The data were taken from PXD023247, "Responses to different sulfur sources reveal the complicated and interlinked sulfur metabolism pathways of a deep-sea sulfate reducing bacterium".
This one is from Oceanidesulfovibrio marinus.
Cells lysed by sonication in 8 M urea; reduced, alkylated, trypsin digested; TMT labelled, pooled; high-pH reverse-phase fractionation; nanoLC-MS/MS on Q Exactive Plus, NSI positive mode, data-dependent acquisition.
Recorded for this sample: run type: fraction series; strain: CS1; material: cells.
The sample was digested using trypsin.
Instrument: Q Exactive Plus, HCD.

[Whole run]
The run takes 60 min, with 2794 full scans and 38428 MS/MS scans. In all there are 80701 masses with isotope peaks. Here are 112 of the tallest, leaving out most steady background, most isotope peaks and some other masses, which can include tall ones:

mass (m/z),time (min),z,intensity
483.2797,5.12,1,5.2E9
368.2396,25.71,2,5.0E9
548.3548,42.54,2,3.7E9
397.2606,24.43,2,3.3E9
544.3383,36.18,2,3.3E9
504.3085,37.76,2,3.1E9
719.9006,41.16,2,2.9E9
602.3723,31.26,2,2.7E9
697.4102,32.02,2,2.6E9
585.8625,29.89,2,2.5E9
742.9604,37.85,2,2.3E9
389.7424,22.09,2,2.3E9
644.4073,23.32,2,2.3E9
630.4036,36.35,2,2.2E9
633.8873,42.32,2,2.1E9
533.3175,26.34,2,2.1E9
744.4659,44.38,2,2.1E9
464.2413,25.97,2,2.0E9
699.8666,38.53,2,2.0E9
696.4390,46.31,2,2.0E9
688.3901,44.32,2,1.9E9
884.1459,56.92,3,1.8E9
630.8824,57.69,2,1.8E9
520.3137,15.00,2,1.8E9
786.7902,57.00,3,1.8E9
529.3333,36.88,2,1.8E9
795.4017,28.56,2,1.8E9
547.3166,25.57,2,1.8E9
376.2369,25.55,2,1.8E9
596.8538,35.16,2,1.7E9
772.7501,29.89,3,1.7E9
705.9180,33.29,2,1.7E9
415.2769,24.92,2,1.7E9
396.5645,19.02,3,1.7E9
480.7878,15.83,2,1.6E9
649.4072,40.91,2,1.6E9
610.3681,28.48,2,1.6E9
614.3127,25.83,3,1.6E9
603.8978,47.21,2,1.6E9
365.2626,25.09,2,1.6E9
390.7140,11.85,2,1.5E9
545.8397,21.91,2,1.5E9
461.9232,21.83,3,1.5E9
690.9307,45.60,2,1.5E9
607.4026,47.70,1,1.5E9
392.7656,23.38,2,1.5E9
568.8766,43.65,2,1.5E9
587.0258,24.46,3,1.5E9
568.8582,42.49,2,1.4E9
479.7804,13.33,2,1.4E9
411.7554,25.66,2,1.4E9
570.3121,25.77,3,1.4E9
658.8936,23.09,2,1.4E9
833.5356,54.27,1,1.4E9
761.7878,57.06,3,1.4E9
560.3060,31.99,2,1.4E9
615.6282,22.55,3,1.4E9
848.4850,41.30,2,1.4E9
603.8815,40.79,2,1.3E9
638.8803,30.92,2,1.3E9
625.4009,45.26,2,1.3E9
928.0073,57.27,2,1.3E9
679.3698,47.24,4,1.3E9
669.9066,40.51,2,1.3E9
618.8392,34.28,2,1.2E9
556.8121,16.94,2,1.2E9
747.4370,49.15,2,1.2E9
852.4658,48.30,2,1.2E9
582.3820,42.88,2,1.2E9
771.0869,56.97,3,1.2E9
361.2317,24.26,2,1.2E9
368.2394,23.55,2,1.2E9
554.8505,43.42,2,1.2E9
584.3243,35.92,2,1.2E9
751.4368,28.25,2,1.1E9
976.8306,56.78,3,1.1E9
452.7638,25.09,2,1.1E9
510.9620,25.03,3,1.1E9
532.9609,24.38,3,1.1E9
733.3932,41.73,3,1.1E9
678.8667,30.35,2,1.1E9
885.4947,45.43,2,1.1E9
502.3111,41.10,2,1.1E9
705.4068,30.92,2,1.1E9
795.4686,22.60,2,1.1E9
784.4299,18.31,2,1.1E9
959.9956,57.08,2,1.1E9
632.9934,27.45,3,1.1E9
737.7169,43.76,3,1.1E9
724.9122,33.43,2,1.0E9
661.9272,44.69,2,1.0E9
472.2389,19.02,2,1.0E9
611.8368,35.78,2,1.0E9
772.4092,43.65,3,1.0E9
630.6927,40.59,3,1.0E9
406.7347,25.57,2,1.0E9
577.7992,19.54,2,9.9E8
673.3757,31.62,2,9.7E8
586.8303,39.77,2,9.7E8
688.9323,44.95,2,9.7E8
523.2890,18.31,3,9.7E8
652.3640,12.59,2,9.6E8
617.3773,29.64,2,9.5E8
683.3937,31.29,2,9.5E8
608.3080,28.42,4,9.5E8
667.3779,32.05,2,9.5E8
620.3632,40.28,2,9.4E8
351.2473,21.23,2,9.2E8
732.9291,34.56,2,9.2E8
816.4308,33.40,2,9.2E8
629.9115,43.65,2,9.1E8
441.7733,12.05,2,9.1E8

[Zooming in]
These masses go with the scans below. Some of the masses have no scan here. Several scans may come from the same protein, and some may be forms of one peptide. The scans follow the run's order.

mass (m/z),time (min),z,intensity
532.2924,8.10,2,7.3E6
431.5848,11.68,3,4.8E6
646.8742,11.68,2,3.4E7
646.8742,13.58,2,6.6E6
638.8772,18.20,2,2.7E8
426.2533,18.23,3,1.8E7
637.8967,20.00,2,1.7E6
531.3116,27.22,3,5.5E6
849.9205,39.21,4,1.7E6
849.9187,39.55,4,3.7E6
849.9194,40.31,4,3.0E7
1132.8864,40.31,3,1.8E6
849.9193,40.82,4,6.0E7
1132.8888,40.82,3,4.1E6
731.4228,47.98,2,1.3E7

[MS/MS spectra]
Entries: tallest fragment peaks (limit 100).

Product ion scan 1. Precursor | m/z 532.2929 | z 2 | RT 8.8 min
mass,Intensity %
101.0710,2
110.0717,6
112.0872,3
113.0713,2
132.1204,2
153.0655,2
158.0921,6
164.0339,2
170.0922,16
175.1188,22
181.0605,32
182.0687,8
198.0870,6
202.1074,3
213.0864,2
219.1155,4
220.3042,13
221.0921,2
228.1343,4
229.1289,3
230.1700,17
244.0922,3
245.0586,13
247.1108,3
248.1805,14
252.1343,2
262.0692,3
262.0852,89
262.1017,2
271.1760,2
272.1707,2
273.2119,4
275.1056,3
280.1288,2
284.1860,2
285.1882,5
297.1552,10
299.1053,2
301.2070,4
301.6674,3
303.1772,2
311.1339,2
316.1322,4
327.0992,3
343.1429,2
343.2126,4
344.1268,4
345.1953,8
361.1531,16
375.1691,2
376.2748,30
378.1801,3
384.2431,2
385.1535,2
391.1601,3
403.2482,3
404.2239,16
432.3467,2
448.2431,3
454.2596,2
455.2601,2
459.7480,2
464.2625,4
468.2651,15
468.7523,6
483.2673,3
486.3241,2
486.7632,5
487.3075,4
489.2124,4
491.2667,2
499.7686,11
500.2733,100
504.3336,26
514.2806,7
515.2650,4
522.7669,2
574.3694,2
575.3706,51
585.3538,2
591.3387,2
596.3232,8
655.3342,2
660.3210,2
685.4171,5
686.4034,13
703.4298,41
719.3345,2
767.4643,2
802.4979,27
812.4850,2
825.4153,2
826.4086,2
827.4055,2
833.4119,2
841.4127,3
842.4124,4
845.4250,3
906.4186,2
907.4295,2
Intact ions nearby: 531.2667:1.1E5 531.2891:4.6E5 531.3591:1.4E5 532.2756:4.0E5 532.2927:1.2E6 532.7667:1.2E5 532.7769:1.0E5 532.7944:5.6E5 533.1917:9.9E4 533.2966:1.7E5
Annotation:
- b2, 262.0852
- y3, 575.3706
- y4, 703.4298
- y1, 376.2748
- y5, 802.4979
- y2, 504.3336
- cleaved tag, 230.1700
- b3, 361.1531
- y4-NH3, 686.4034
- b2-NH3, 245.0586
- b3-CH4SO, 297.1552
- b2-CH4SO, 198.0870
- y4-H2O, 685.4171
- y2-NH3, 487.3075
- b4, 489.2124
- b3-NH3, 344.1268
- Q immonium, 101.0710
- y2-H2O, 486.3241
- b3-H2O, 343.1429
- int M(+15.99)VQ, 375.1691
Peptide matches:
  NM(+15.99)VQAQK(+229.16) (confidence 0.99)

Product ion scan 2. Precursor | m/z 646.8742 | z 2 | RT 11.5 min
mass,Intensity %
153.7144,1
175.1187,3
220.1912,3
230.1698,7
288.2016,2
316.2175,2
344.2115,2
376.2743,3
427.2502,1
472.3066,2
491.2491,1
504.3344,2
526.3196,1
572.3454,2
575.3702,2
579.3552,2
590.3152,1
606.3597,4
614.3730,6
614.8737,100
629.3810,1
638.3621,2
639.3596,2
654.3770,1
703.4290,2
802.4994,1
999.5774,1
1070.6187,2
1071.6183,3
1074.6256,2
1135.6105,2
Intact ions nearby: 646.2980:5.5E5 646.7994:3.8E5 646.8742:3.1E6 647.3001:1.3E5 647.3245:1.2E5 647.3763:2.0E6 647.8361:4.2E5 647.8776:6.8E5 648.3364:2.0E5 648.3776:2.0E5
Compared with scan 1, the neutral mass is about 229.16 Da heavier. Shared peaks include scan 1's y1, y2, y3, y4 and y5. Shifted by that mass: that scan's b2 to 491.2491, b3 to 590.3152.
Annotation:
- parent-CH4SO^2, 614.8737
- cleaved tag, 230.1698
- y1, 376.2743
- y3, 575.3702
- b1, 344.2115
- y4, 703.4290
- a1, 316.2175
- y2, 504.3344
- parent-NH3^2, 638.3621
- y5, 802.4994
- b3-CH4SO, 526.3196
- b2, 491.2491
- b2-CH4SO, 427.2502
- b4-CH4SO, 654.3770
- b3, 590.3152
Peptide matches:
  (+229.16)-NM(+15.99)VQAQK(+229.16) (confidence 0.90)

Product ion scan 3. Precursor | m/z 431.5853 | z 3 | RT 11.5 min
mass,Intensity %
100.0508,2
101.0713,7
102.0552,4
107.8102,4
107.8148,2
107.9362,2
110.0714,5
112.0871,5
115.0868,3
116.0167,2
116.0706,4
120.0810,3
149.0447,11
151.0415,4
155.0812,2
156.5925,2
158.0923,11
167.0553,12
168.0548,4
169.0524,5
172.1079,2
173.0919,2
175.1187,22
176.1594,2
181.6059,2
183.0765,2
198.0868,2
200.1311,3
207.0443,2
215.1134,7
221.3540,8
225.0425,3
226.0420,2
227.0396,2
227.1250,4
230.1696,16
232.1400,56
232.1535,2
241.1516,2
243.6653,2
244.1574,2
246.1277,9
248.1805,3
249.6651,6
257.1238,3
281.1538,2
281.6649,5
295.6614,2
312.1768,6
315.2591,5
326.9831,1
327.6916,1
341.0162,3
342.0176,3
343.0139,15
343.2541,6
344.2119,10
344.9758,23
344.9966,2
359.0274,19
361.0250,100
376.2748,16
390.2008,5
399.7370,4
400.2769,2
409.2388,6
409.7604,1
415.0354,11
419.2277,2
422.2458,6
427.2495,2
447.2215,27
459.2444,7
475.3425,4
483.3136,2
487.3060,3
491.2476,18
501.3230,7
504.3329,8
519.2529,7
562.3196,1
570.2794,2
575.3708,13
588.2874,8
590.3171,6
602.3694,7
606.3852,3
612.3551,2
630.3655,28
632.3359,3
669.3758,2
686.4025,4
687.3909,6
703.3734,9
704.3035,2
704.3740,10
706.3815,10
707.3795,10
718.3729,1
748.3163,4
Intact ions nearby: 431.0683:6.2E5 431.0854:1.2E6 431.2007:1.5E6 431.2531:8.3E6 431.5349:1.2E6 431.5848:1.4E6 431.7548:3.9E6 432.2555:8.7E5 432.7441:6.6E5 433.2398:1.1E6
The same neutral mass as scan 2, in a different charge state and at about the same time. Recurring here: that scan's b1, b2, b3, y1, y2 and y3.
Annotation:
- b2, 491.2476
- cleaved tag, 230.1696
- y1, 376.2748
- y3, 575.3708
- b1, 344.2119
- y2, 504.3329
- Q immonium, 101.0713
- b3, 590.3171
- y4-NH3, 686.4025
- y2-NH3, 487.3060
- y2-NH3^2, 244.1574
- b2-CH4SO, 427.2495
- a3, 562.3196
- b4, 718.3729
Peptide matches:
  (+229.16)-NM(+15.99)VQAQK(+229.16) (confidence 0.90)
Likely interfering peptide: (+229.16)-C(+57.02)GPC(+57.02)EFHR (3+, m/z 431.20): y1 175.1187, y2 312.1768, b2 447.2215, y3 459.2444, y4 588.2874, b4 704.3035, y5 748.3163

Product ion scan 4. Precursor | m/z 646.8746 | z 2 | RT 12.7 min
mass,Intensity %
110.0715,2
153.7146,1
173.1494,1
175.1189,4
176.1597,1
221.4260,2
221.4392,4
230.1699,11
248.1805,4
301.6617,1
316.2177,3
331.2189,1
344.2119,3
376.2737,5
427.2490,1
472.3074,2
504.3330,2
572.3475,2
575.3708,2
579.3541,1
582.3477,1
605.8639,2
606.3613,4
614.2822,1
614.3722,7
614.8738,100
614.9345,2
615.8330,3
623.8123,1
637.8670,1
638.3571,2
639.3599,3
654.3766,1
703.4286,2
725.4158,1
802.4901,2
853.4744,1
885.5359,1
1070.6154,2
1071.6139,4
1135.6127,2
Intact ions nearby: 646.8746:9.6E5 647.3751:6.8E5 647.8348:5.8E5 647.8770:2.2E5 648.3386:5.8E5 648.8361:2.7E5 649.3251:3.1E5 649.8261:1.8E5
Same neutral mass as scan 3, at another charge. The peaks in common include scan 3's b1, y1, y2 and y3.
Annotation:
- parent-CH4SO^2, 614.8738
- cleaved tag, 230.1699
- y1, 376.2737
- b1, 344.2119
- a1, 316.2177
- parent-NH3^2, 638.3571
- y2, 504.3330
- y4, 703.4286
- y3, 575.3708
- y5, 802.4901
- parent-H2O^2, 637.8670
- b2-CH4SO, 427.2490
- y6-CH4SO, 885.5359
- b6-CH4SO, 853.4744
- b5-CH4SO, 725.4158
- b4-CH4SO, 654.3766
Peptide matches:
  (+229.16)-NM(+15.99)VQAQK(+229.16) (confidence 0.90)

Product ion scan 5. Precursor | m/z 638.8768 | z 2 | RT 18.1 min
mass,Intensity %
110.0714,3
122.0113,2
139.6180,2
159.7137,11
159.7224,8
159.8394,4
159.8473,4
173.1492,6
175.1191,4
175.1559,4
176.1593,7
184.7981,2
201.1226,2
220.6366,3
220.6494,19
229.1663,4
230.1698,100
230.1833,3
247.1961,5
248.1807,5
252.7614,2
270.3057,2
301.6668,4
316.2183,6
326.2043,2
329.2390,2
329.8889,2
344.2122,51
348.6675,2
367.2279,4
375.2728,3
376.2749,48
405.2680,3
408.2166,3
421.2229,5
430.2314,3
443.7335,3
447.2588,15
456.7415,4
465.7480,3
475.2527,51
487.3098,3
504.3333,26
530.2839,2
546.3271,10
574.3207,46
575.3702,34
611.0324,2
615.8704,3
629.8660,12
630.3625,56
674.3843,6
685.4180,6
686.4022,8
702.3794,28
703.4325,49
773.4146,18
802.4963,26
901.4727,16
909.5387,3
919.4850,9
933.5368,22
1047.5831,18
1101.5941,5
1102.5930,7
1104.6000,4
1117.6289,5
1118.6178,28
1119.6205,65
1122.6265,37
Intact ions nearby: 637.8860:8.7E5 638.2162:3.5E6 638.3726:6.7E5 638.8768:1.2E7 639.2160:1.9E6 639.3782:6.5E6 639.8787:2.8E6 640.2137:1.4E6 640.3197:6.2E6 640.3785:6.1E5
Relative to scan 2, this peptide measures about 15.99 Da lighter. Recurring here: that scan's b1, y1, y2, y3, y4 and y5. Shifted by that mass: that scan's b2 to 475.2527, b3 to 574.3207.
Annotation:
- cleaved tag, 230.1698
- parent-NH3^2, 630.3625
- b2, 475.2527
- b1, 344.2122
- y4, 703.4325
- y1, 376.2749
- b3, 574.3207
- y3, 575.3702
- b4, 702.3794
- y2, 504.3333
- y5, 802.4963
- y6, 933.5368
- b5, 773.4146
- b6, 901.4727
- a2, 447.2588
- parent-H2O^2, 629.8660
- a3, 546.3271
- y4-NH3, 686.4022
- a4, 674.3843
- y4-H2O, 685.4180
- a1, 316.2183
- y2-NH3, 487.3098
Peptide matches:
  (+229.16)-NMVQAQK(+229.16) (confidence 0.99)

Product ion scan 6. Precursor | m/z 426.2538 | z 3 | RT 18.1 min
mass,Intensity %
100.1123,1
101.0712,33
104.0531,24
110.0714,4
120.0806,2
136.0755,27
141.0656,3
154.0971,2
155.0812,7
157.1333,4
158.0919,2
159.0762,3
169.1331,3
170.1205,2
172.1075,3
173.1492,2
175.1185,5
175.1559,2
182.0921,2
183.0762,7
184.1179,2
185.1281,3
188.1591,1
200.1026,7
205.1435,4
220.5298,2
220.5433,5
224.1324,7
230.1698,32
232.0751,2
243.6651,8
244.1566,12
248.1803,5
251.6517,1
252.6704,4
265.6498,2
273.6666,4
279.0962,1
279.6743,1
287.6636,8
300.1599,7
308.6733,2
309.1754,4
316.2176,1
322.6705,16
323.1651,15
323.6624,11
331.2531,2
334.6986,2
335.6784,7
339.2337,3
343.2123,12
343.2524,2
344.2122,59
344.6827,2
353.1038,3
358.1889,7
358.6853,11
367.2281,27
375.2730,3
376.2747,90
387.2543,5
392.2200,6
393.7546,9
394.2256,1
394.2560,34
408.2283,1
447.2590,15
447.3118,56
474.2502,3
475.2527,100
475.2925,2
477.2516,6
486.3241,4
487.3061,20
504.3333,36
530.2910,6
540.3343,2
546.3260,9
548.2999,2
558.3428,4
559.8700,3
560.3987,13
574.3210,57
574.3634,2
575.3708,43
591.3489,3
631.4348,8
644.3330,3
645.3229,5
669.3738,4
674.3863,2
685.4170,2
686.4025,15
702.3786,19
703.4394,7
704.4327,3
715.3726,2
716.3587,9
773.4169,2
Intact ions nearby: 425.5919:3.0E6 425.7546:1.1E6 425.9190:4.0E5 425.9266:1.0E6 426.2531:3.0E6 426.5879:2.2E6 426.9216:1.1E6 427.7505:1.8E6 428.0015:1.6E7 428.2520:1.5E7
Same neutral mass as scan 5, at another charge and at about the same time. Shared peaks include scan 5's b1, b2, b3, b4, b5, y1, y2 and y3.
Annotation:
- b2, 475.2527
- y1, 376.2747
- b1, 344.2122
- b3, 574.3210
- y3, 575.3708
- y2, 504.3333
- Q immonium, 101.0712
- cleaved tag, 230.1698
- M immonium, 104.0531
- y2-NH3, 487.3061
- b4, 702.3786
- a2, 447.2590
- y4-NH3, 686.4025
- y2-NH3^2, 244.1566
- a3, 546.3260
- int QA, 200.1026
- y2-H2O, 486.3241
- y3-NH3, 558.3428
- y2^2, 252.6704
- int QA-CO, 172.1075
- b5, 773.4169
- a4, 674.3863
- y4-H2O, 685.4170
- a1, 316.2176
- y3-NH3^2, 279.6743
Peptide matches:
  (+229.16)-NMVQAQK(+229.16) (confidence 0.99)
Likely interfering peptide: (+229.16)-HYNALAK(+229.16) (3+, m/z 425.59): y2 447.3118, b2 530.2910, y3 560.3987, y4 631.4348, b3 644.3330, b4 715.3726

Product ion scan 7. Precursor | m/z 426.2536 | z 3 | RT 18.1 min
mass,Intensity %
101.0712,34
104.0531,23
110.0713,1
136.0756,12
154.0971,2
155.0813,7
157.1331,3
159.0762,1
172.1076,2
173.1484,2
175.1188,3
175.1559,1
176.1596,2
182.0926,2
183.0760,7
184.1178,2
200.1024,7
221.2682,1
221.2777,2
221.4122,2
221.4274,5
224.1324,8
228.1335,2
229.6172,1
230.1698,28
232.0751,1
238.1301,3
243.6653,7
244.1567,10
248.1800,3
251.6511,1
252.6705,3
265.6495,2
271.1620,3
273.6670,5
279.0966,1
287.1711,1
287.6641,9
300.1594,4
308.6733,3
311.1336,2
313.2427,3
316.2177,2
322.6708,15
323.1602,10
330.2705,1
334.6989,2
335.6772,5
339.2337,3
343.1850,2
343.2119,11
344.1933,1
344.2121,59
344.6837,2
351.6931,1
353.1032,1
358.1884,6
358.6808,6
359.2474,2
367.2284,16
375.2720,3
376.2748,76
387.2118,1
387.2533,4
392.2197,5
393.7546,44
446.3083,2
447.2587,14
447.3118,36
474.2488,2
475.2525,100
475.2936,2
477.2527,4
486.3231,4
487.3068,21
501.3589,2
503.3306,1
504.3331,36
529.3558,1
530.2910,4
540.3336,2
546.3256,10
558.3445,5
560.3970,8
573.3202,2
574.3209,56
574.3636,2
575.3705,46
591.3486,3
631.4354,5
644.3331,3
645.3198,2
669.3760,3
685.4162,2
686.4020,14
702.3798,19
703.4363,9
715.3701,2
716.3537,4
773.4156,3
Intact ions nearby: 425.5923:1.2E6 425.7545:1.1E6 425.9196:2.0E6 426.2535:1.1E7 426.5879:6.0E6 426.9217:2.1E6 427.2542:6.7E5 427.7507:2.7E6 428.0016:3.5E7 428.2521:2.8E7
Same neutral mass as scan 5, at another charge and at about the same time. The peaks in common include scan 5's b1, b2, b3, b4, b5, y1, y2 and y3.
Annotation:
- b2, 475.2525
- y1, 376.2748
- b1, 344.2121
- b3, 574.3209
- y3, 575.3705
- y2, 504.3331
- Q immonium, 101.0712
- cleaved tag, 230.1698
- M immonium, 104.0531
- y2-NH3, 487.3068
- b4, 702.3798
- a2, 447.2587
- y4-NH3, 686.4020
- y2-NH3^2, 244.1567
- a3, 546.3256
- int QA, 200.1024
- y3-NH3, 558.3445
- y2-H2O, 486.3231
- y2^2, 252.6705
- b5, 773.4156
- y4-H2O, 685.4162
- int VQ, 228.1335
- a1, 316.2177
- int QA-CO, 172.1076
- y1-NH3, 359.2474
Peptide matches:
  (+229.16)-NMVQAQK(+229.16) (confidence 0.99)
Likely interfering peptide: (+229.16)-HYNALAK(+229.16) (3+, m/z 425.59): y2 447.3118, b2 530.2910, y3 560.3970, y4 631.4354, b3 644.3331, b4 715.3701

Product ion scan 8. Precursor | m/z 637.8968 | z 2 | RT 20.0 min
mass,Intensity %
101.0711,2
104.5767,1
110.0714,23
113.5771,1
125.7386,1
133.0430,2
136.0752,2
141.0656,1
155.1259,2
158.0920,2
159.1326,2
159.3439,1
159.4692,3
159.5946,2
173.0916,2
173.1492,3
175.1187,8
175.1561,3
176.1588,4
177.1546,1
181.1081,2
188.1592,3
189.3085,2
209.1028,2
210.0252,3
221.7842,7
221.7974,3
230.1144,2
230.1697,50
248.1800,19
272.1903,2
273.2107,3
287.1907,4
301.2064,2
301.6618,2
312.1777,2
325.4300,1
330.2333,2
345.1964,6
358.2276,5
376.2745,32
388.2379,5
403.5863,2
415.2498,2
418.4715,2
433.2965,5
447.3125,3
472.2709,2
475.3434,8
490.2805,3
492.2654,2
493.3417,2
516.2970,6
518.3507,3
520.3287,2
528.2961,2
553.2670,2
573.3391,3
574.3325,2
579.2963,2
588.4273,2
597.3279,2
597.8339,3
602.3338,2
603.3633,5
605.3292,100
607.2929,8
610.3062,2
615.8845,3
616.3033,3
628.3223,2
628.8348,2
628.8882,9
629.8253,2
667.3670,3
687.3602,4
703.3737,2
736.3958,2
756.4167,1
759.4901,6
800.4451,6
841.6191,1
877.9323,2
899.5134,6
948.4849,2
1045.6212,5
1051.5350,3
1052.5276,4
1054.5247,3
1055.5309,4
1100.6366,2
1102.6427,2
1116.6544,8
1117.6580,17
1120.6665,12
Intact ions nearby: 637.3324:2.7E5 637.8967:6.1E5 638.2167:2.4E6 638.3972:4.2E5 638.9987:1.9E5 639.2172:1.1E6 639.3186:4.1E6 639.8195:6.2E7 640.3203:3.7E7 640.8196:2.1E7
Annotation:
- cleaved tag, 230.1697
- y1, 376.2745
- parent-H2O^2, 628.8882
- y2, 475.3434
- b6, 800.4451
- b3, 516.2970
- y5, 759.4901
- b7, 899.5134
- b2, 388.2379
- b1, 287.1907
- b5, 687.3602
- y3, 588.4273
- Q immonium, 101.0711
Peptide matches:
  (+229.16)-GTQGNLVK(+229.16) (confidence 0.99)

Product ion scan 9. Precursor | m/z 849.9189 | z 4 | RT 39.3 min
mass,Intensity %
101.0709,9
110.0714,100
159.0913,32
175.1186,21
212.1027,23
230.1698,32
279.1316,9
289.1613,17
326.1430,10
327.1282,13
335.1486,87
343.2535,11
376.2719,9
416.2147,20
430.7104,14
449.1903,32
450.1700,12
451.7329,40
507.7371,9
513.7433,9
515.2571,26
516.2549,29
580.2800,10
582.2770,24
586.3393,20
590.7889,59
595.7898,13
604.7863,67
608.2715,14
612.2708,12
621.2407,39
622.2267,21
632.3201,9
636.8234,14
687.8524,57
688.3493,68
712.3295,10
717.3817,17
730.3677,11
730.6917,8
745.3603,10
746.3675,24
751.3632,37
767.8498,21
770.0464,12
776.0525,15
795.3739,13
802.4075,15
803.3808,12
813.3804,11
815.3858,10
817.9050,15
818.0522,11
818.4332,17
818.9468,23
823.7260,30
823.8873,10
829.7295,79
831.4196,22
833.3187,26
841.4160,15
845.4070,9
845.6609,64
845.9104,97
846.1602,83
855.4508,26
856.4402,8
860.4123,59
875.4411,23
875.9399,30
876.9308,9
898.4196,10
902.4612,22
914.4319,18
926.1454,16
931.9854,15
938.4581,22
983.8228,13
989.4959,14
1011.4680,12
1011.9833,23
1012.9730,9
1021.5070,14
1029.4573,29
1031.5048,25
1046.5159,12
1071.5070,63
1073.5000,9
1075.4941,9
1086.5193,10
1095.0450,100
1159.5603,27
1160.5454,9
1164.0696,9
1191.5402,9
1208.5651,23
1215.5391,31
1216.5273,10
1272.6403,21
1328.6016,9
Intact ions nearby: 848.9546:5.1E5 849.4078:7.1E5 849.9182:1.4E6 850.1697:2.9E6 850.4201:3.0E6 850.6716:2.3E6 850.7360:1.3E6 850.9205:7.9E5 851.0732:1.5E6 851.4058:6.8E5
Annotation:
- H immonium, 110.0714
- y17^2, 1095.0450
- parent-NH3^4 iso1, 845.9104
- y2, 335.1486
- parent-NH3^4 iso2, 846.1602
- y10^2 iso1, 688.3493
- b8^2, 604.7863
- parent-NH3^4, 845.6609
- b7, 1071.5070
- b5, 860.4123
- y10^2, 687.8524
- y5, 621.2407
- cleaved tag, 230.1698
- y3, 449.1903
- y13^2 iso1, 875.9399
- y7, 833.3187
- b18^3, 855.4508
- b4, 746.3675
- int NP, 212.1027
- b8, 1208.5651
- b15^2, 1011.9833
- y13^2, 875.4411
- b11^2, 767.8498
- y1, 175.1186
- b20^3, 926.1454
- y18^3, 776.0525
- y14^2, 931.9854
- y15^2, 989.4959
- b23^3, 1021.5070
- int PNN(+0.98), 327.1282
- y8^2, 595.7898
- y16^2, 1046.5159
- b1, 343.2535
- y17^3, 730.3677
- b12-H2O^2, 815.3858
- y11^2, 745.3603
- int NNP, 326.1430
- y17-NH3^2, 1086.5193
- parent-H2O^4, 845.4070
- b8-NH3, 1191.5402
- b3, 632.3201
Peptide matches:
  (+229.16)-LC(+57.02)ENNPNHPNN(+0.98)IFIDAIK(+229.16)PDGDNC(+57.02)R (confidence 0.90)
  (+229.16)-LC(+57.02)ENNPNHPN(+0.98)NIFIDAIK(+229.16)PDGDNC(+57.02)R (confidence 0.05)

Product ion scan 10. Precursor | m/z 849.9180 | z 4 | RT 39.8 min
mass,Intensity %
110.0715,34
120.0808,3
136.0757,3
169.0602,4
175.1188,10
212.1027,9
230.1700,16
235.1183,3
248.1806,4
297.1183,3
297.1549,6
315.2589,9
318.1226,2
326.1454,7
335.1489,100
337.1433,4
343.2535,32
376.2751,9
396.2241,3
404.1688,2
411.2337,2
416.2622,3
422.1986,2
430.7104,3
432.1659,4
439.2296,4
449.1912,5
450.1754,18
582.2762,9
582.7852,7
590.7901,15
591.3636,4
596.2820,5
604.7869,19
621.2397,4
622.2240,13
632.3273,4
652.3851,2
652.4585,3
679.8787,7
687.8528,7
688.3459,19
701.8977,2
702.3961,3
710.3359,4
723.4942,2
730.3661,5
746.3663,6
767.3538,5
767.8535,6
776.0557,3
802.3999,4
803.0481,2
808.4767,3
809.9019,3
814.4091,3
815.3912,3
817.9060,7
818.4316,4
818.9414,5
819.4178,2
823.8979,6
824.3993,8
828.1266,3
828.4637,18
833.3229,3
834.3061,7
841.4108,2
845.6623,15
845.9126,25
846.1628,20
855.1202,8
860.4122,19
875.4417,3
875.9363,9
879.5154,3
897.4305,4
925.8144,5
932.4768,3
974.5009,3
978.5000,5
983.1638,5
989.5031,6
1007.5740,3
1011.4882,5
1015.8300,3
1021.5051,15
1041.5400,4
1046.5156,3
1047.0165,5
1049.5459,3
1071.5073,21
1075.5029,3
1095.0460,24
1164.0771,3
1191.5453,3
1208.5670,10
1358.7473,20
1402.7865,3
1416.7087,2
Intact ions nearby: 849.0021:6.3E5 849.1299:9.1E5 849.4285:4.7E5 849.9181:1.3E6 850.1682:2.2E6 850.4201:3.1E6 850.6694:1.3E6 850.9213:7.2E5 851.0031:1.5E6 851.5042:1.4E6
The same precursor as scan 9. A modification may sit on another residue here, which would move the fragments between the two sites. Recurring here: scan 9's b23^3, y1, y2, y15^2, y16^2, y17^2, y17^3 and y18^3.
Annotation:
- y2, 335.1489
- H immonium, 110.0715
- b1, 343.2535
- parent-NH3^4 iso1, 845.9126
- y17^2, 1095.0460
- b7, 1071.5073
- parent-NH3^4 iso2, 846.1628
- b8^2, 604.7869
- b5, 860.4122
- y10^2, 688.3459
- y3, 450.1754
- cleaved tag, 230.1700
- b23^3, 1021.5051
- parent-NH3^4, 845.6623
- y5, 622.2240
- b8, 1208.5670
- y1, 175.1188
- int NP, 212.1027
- y13^2, 875.9363
- a1, 315.2589
- b12^2 iso1, 824.3993
- b18^3, 855.1202
- int NNP, 326.1454
- y7, 834.3061
- y15^2, 989.5031
- b12^2, 823.8979
- b4, 746.3663
- b11^2 iso1, 767.8535
- b11^2, 767.3538
- b20^3, 925.8144
- b15^2, 1011.4882
- y17^3, 730.3661
- y8^2, 596.2820
- y16^2 iso1, 1047.0165
- b22^3, 983.1638
- b13^2, 897.4305
- b3, 632.3273
- y12^2, 802.3999
- int PNNI, 439.2296
- y3-H2O, 432.1659
- b10^2, 710.3359
- y14^2, 932.4768
- b12-NH3^2, 815.3912
- int HP, 235.1183
- F immonium, 120.0808
- y16^2, 1046.5156
- y18^3, 776.0557
- y2-NH3, 318.1226
Peptide matches:
  (+229.16)-LC(+57.02)ENNPNHPNNIFIDAIK(+229.16)PDGDN(+0.98)C(+57.02)R (confidence 0.99)

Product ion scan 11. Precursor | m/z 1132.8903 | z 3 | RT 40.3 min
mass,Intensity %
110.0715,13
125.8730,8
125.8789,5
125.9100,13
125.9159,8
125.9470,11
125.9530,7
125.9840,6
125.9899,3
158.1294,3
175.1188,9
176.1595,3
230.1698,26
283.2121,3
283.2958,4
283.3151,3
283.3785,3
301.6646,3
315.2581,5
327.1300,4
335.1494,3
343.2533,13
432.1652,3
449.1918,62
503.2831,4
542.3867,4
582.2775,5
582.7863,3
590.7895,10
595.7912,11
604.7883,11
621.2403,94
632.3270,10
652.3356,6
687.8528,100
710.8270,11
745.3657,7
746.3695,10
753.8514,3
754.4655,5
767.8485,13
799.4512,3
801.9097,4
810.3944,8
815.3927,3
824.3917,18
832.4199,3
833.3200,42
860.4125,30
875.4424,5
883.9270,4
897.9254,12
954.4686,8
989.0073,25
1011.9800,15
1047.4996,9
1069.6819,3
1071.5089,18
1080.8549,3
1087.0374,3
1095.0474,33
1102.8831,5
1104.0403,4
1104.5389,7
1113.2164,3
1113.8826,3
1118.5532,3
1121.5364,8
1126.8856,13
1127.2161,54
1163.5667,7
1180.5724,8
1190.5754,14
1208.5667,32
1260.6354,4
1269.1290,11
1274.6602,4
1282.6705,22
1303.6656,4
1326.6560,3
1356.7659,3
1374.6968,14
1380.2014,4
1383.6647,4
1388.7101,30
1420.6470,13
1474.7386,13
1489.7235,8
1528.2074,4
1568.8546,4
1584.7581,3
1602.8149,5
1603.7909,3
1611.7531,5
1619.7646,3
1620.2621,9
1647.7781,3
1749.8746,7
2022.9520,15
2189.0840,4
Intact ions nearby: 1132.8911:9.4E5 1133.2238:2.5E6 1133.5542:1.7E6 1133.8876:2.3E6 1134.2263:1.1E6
Same neutral mass as scan 9, at another charge. A modification may sit on another residue here, which would move the fragments between the two sites. Shared peaks include that scan's y3, y5, y7, y8^2, y10^2, y11^2, y13^2 and y17^2.
Annotation:
- y10^2, 687.8528
- y5, 621.2403
- y3, 449.1918
- parent-NH3^3, 1127.2161
- y7, 833.3200
- y17^2, 1095.0474
- b8, 1208.5667
- b20^2, 1388.7101
- b5, 860.4125
- cleaved tag, 230.1698
- y15^2, 989.0073
- b18^2, 1282.6705
- b7, 1071.5089
- b12^2, 824.3917
- b15, 2022.9520
- b15^2, 1011.9800
- y8, 1190.5754
- y10, 1374.6968
- b10, 1420.6470
- H immonium, 110.0715
- b1, 343.2533
- parent-H2O^3, 1126.8856
- b11^2, 767.8485
- b22^2, 1474.7386
- b13^2, 897.9254
- y20^2, 1269.1290
- b8^2, 604.7883
- y8^2, 595.7912
- b10^2, 710.8270
- b3, 632.3270
- b4, 746.3695
- b16^2, 1047.4996
- y1, 175.1188
- y11, 1489.7235
- a8, 1180.5724
- b14^2, 954.4686
- b17^2 iso1, 1104.5389
- y11^2, 745.3657
- y18^2, 1163.5667
- y13, 1749.8746
- y9^2, 652.3356
- y13^2, 875.4424
- y12, 1602.8149
- a1, 315.2581
- b2, 503.2831
- y12^2, 801.9097
- y9, 1303.6656
- y17, 2189.0840
- b17^2, 1104.0403
- int AIK(+229.16), 542.3867
- b20-NH3^2, 1380.2014
- int PN(+0.98)N, 327.1300
- y2, 335.1494
- b12-H2O^2, 815.3927
- y3-NH3, 432.1652
- a5, 832.4199
- b12, 1647.7781
Peptide matches:
  (+229.16)-LC(+57.02)ENNPNHPN(+0.98)NIFIDAIK(+229.16)PDGDNC(+57.02)R (confidence 0.99)

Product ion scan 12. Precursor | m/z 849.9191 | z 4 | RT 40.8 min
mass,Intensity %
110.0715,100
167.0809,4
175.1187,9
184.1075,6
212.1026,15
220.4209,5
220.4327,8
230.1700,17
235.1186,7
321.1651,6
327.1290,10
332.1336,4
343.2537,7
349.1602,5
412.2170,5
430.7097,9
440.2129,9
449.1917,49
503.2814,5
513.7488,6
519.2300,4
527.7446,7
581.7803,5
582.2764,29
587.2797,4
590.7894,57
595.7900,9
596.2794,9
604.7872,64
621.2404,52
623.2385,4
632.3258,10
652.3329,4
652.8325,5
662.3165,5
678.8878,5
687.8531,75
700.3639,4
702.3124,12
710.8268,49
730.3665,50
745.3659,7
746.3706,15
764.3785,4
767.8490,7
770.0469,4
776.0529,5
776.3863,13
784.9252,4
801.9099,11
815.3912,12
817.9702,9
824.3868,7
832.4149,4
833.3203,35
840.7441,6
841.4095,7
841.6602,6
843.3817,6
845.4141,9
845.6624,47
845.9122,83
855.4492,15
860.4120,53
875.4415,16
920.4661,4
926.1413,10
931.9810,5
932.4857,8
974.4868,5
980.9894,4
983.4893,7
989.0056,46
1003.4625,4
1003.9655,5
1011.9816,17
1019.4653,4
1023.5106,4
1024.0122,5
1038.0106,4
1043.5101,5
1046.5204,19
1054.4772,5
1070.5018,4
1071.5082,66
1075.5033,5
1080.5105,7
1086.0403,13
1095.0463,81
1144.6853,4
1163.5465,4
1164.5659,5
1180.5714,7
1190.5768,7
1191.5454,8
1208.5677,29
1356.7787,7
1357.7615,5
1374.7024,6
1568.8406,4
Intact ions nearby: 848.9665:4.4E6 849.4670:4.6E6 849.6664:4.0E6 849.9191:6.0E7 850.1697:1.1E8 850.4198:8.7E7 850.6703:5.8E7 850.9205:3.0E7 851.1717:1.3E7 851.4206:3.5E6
The same precursor as scan 9, but 2 min later. A modification may sit on another residue here, which would move the fragments between the two sites. Shared peaks include scan 9's y10^2, y11^2, y13^2, y14^2, y16^2, y17^2, y17^3 and y18^3.
Annotation:
- H immonium, 110.0715
- parent-NH3^4 iso1, 845.9122
- y17^2, 1095.0463
- y10^2, 687.8531
- b7, 1071.5082
- b8^2, 604.7872
- b5, 860.4120
- y5, 621.2404
- y17^3, 730.3665
- y3, 449.1917
- b10^2, 710.8268
- parent-NH3^4, 845.6624
- y15^2, 989.0056
- y7, 833.3203
- b8, 1208.5677
- y16^2, 1046.5204
- cleaved tag, 230.1700
- b15^2, 1011.9816
- y13^2, 875.4415
- b4, 746.3706
- int NP, 212.1026
- b18^3, 855.4492
- y17-H2O^2, 1086.0403
- b12-H2O^2, 815.3912
- b10-NH3^2, 702.3124
- y12^2, 801.9099
- b3, 632.3258
- b20^3, 926.1413
- int PN(+0.98)N, 327.1290
- y1, 175.1187
- int PN(+0.98)NI, 440.2129
- parent-H2O^4, 845.4141
- y8^2, 595.7900
- b8-NH3^2, 596.2794
- b8-NH3, 1191.5454
- y14^2 iso1, 932.4857
- int HP, 235.1186
- y8, 1190.5768
- b11^2, 767.8490
- y11^2, 745.3659
- b1, 343.2537
- b22^3, 983.4893
- b12^2, 824.3868
- a8, 1180.5714
- y10, 1374.7024
- int NP-CO, 184.1075
- b5-NH3, 843.3817
- y14^2, 931.9810
- b15-NH3^2 iso1, 1003.9655
- b2, 503.2814
- a7, 1043.5101
- int PNH, 349.1602
- b7-NH3, 1054.4772
- y18^3, 776.0529
- y9^2 iso1, 652.8325
- y8-NH3^2, 587.2797
- y16-NH3^2, 1038.0106
- int PN(+0.98)NIFI, 700.3639
- a5, 832.4149
- y9^2, 652.3329
- b15-NH3^2, 1003.4625
Peptide matches:
  (+229.16)-LC(+57.02)ENNPNHPN(+0.98)NIFIDAIK(+229.16)PDGDNC(+57.02)R (confidence 0.99)

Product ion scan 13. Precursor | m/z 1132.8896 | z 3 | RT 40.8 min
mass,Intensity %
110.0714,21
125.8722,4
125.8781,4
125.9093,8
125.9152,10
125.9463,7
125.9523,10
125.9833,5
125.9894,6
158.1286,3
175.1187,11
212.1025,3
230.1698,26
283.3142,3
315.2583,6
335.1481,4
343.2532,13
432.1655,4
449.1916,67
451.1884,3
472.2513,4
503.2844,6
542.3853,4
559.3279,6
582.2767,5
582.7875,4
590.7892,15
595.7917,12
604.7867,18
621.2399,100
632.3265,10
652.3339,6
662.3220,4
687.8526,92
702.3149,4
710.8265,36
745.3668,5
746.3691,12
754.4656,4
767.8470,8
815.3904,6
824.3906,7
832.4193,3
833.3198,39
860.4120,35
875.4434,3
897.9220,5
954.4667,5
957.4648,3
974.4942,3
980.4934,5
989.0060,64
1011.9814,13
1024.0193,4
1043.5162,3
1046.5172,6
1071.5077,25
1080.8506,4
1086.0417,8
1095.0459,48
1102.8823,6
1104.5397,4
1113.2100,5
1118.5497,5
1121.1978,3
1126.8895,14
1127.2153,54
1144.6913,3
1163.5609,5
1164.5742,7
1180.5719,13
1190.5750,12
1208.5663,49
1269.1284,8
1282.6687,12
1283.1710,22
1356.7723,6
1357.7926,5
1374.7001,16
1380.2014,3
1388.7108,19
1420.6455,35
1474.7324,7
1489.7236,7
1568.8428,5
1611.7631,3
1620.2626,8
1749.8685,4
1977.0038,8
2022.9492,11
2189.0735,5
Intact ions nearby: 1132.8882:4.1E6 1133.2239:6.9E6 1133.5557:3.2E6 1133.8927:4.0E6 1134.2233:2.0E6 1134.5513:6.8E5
The same neutral mass as scan 12, in a different charge state and at about the same time. Recurring here: scan 12's y9^2, y10, y10^2, y11^2, y13^2, y15^2, y16^2 and y17^2.
Annotation:
- y5, 621.2399
- y10^2, 687.8526
- y3, 449.1916
- y15^2, 989.0060
- parent-NH3^3, 1127.2153
- b8, 1208.5663
- y17^2, 1095.0459
- y7, 833.3198
- b10^2, 710.8265
- b10, 1420.6455
- b5, 860.4120
- cleaved tag, 230.1698
- b7, 1071.5077
- b18^2 iso1, 1283.1710
- H immonium, 110.0714
- b20^2, 1388.7108
- b8^2, 604.7867
- y10, 1374.7001
- parent-H2O^3, 1126.8895
- b15^2, 1011.9814
- a8, 1180.5719
- b1, 343.2532
- b18^2, 1282.6687
- y8, 1190.5750
- b4, 746.3691
- y8^2, 595.7917
- y1, 175.1187
- b15, 2022.9492
- b3, 632.3265
- b11^2, 767.8470
- y17-H2O^2, 1086.0417
- y20^2, 1269.1284
- y15, 1977.0038
- b22^2, 1474.7324
- b12^2, 824.3906
- y11, 1489.7236
- b12-H2O^2, 815.3904
- y16^2, 1046.5172
- y9^2, 652.3339
- b2, 503.2844
- a1, 315.2583
- b13^2, 897.9220
- y17, 2189.0735
- b14^2, 954.4667
- y11^2, 745.3668
- y15-NH3^2, 980.4934
- y13, 1749.8685
- y3-NH3, 432.1655
- int AIK(+229.16), 542.3853
- y2, 335.1481
- b10-NH3^2, 702.3149
- y13^2, 875.4434
- b20-NH3^2, 1380.2014
- a5, 832.4193
- int NP, 212.1025
- b6, 957.4648
- b24^2, 1611.7631
- a7, 1043.5162
Peptide matches:
  (+229.16)-LC(+57.02)ENNPNHPN(+0.98)NIFIDAIK(+229.16)PDGDNC(+57.02)R (confidence 0.99)

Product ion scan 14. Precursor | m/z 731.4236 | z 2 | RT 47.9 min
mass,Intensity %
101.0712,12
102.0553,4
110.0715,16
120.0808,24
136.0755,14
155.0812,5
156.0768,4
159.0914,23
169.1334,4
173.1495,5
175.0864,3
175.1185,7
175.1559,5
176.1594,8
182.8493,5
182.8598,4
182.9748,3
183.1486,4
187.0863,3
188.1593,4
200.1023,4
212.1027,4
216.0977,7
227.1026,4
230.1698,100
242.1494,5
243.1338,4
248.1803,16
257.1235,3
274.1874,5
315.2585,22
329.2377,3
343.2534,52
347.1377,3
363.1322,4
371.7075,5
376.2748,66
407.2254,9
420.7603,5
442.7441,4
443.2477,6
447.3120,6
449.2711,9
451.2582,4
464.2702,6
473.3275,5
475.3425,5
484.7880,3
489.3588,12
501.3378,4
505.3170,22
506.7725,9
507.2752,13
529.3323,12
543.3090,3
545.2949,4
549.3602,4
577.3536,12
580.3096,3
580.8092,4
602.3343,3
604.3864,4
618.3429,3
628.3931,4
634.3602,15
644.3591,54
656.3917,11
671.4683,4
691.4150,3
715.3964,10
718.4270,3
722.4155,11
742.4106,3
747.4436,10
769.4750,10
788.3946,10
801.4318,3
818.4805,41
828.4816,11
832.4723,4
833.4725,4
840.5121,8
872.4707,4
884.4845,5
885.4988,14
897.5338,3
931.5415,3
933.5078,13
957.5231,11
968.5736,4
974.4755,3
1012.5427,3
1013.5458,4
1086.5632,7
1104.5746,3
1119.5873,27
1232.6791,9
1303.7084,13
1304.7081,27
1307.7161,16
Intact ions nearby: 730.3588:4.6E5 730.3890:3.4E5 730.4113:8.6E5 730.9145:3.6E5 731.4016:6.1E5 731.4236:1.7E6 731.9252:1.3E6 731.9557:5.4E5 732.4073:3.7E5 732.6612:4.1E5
Annotation:
- cleaved tag, 230.1698
- y1, 376.2748
- b3, 644.3591
- b1, 343.2534
- y5, 818.4805
- y7, 1119.5873
- W immonium, 159.0914
- y2, 505.3170
- a1, 315.2585
- y3, 634.3602
- y6, 933.5078
- b2, 529.3323
- b5, 828.4816
- parent-H2O^2, 722.4155
- b6, 957.5231
- b4, 715.3964
- y4, 747.4436
- b7, 1086.5632
- E immonium, 102.0553
- a2, 501.3378
- int LQ(+0.98), 243.1338
Peptide matches:
  (+229.16)-LWDALQ(+0.98)EK(+229.16) (confidence 0.99)

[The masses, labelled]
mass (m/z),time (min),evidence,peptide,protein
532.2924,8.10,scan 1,NM(+15.99)VQAQK(+229.16),adk
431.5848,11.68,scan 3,(+229.16)-NM(+15.99)VQAQK(+229.16),adk
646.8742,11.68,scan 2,(+229.16)-NM(+15.99)VQAQK(+229.16),adk
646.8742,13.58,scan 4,(+229.16)-NM(+15.99)VQAQK(+229.16),adk
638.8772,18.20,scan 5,(+229.16)-NMVQAQK(+229.16),adk
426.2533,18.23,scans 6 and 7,(+229.16)-NMVQAQK(+229.16),adk
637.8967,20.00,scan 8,(+229.16)-GTQGNLVK(+229.16),adk
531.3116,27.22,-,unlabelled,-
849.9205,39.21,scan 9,(+229.16)-LC(+57.02)ENNPNHPNN(+0.98)IFIDAIK(+229.16)PDGDNC(+57.02)R (site uncertain),adk
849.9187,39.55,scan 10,(+229.16)-LC(+57.02)ENNPNHPNNIFIDAIK(+229.16)PDGDN(+0.98)C(+57.02)R,adk
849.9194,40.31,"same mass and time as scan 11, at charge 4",(+229.16)-LC(+57.02)ENNPNHPN(+0.98)NIFIDAIK(+229.16)PDGDNC(+57.02)R,adk
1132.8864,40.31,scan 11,(+229.16)-LC(+57.02)ENNPNHPN(+0.98)NIFIDAIK(+229.16)PDGDNC(+57.02)R,adk
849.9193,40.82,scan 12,(+229.16)-LC(+57.02)ENNPNHPN(+0.98)NIFIDAIK(+229.16)PDGDNC(+57.02)R,adk
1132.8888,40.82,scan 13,(+229.16)-LC(+57.02)ENNPNHPN(+0.98)NIFIDAIK(+229.16)PDGDNC(+57.02)R,adk
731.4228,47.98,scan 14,(+229.16)-LWDALQ(+0.98)EK(+229.16),adk

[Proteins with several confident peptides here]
- Scans 1, 2, 3, 4, 5, 6, 7, 8, 9, 10, 11, 12, 13 and 14: 4 peptides of Adenylate kinase (adk, A0A6P1ZIH6). These scans cover residues 14-21, 88-102 and 128-152 of its 223 residues.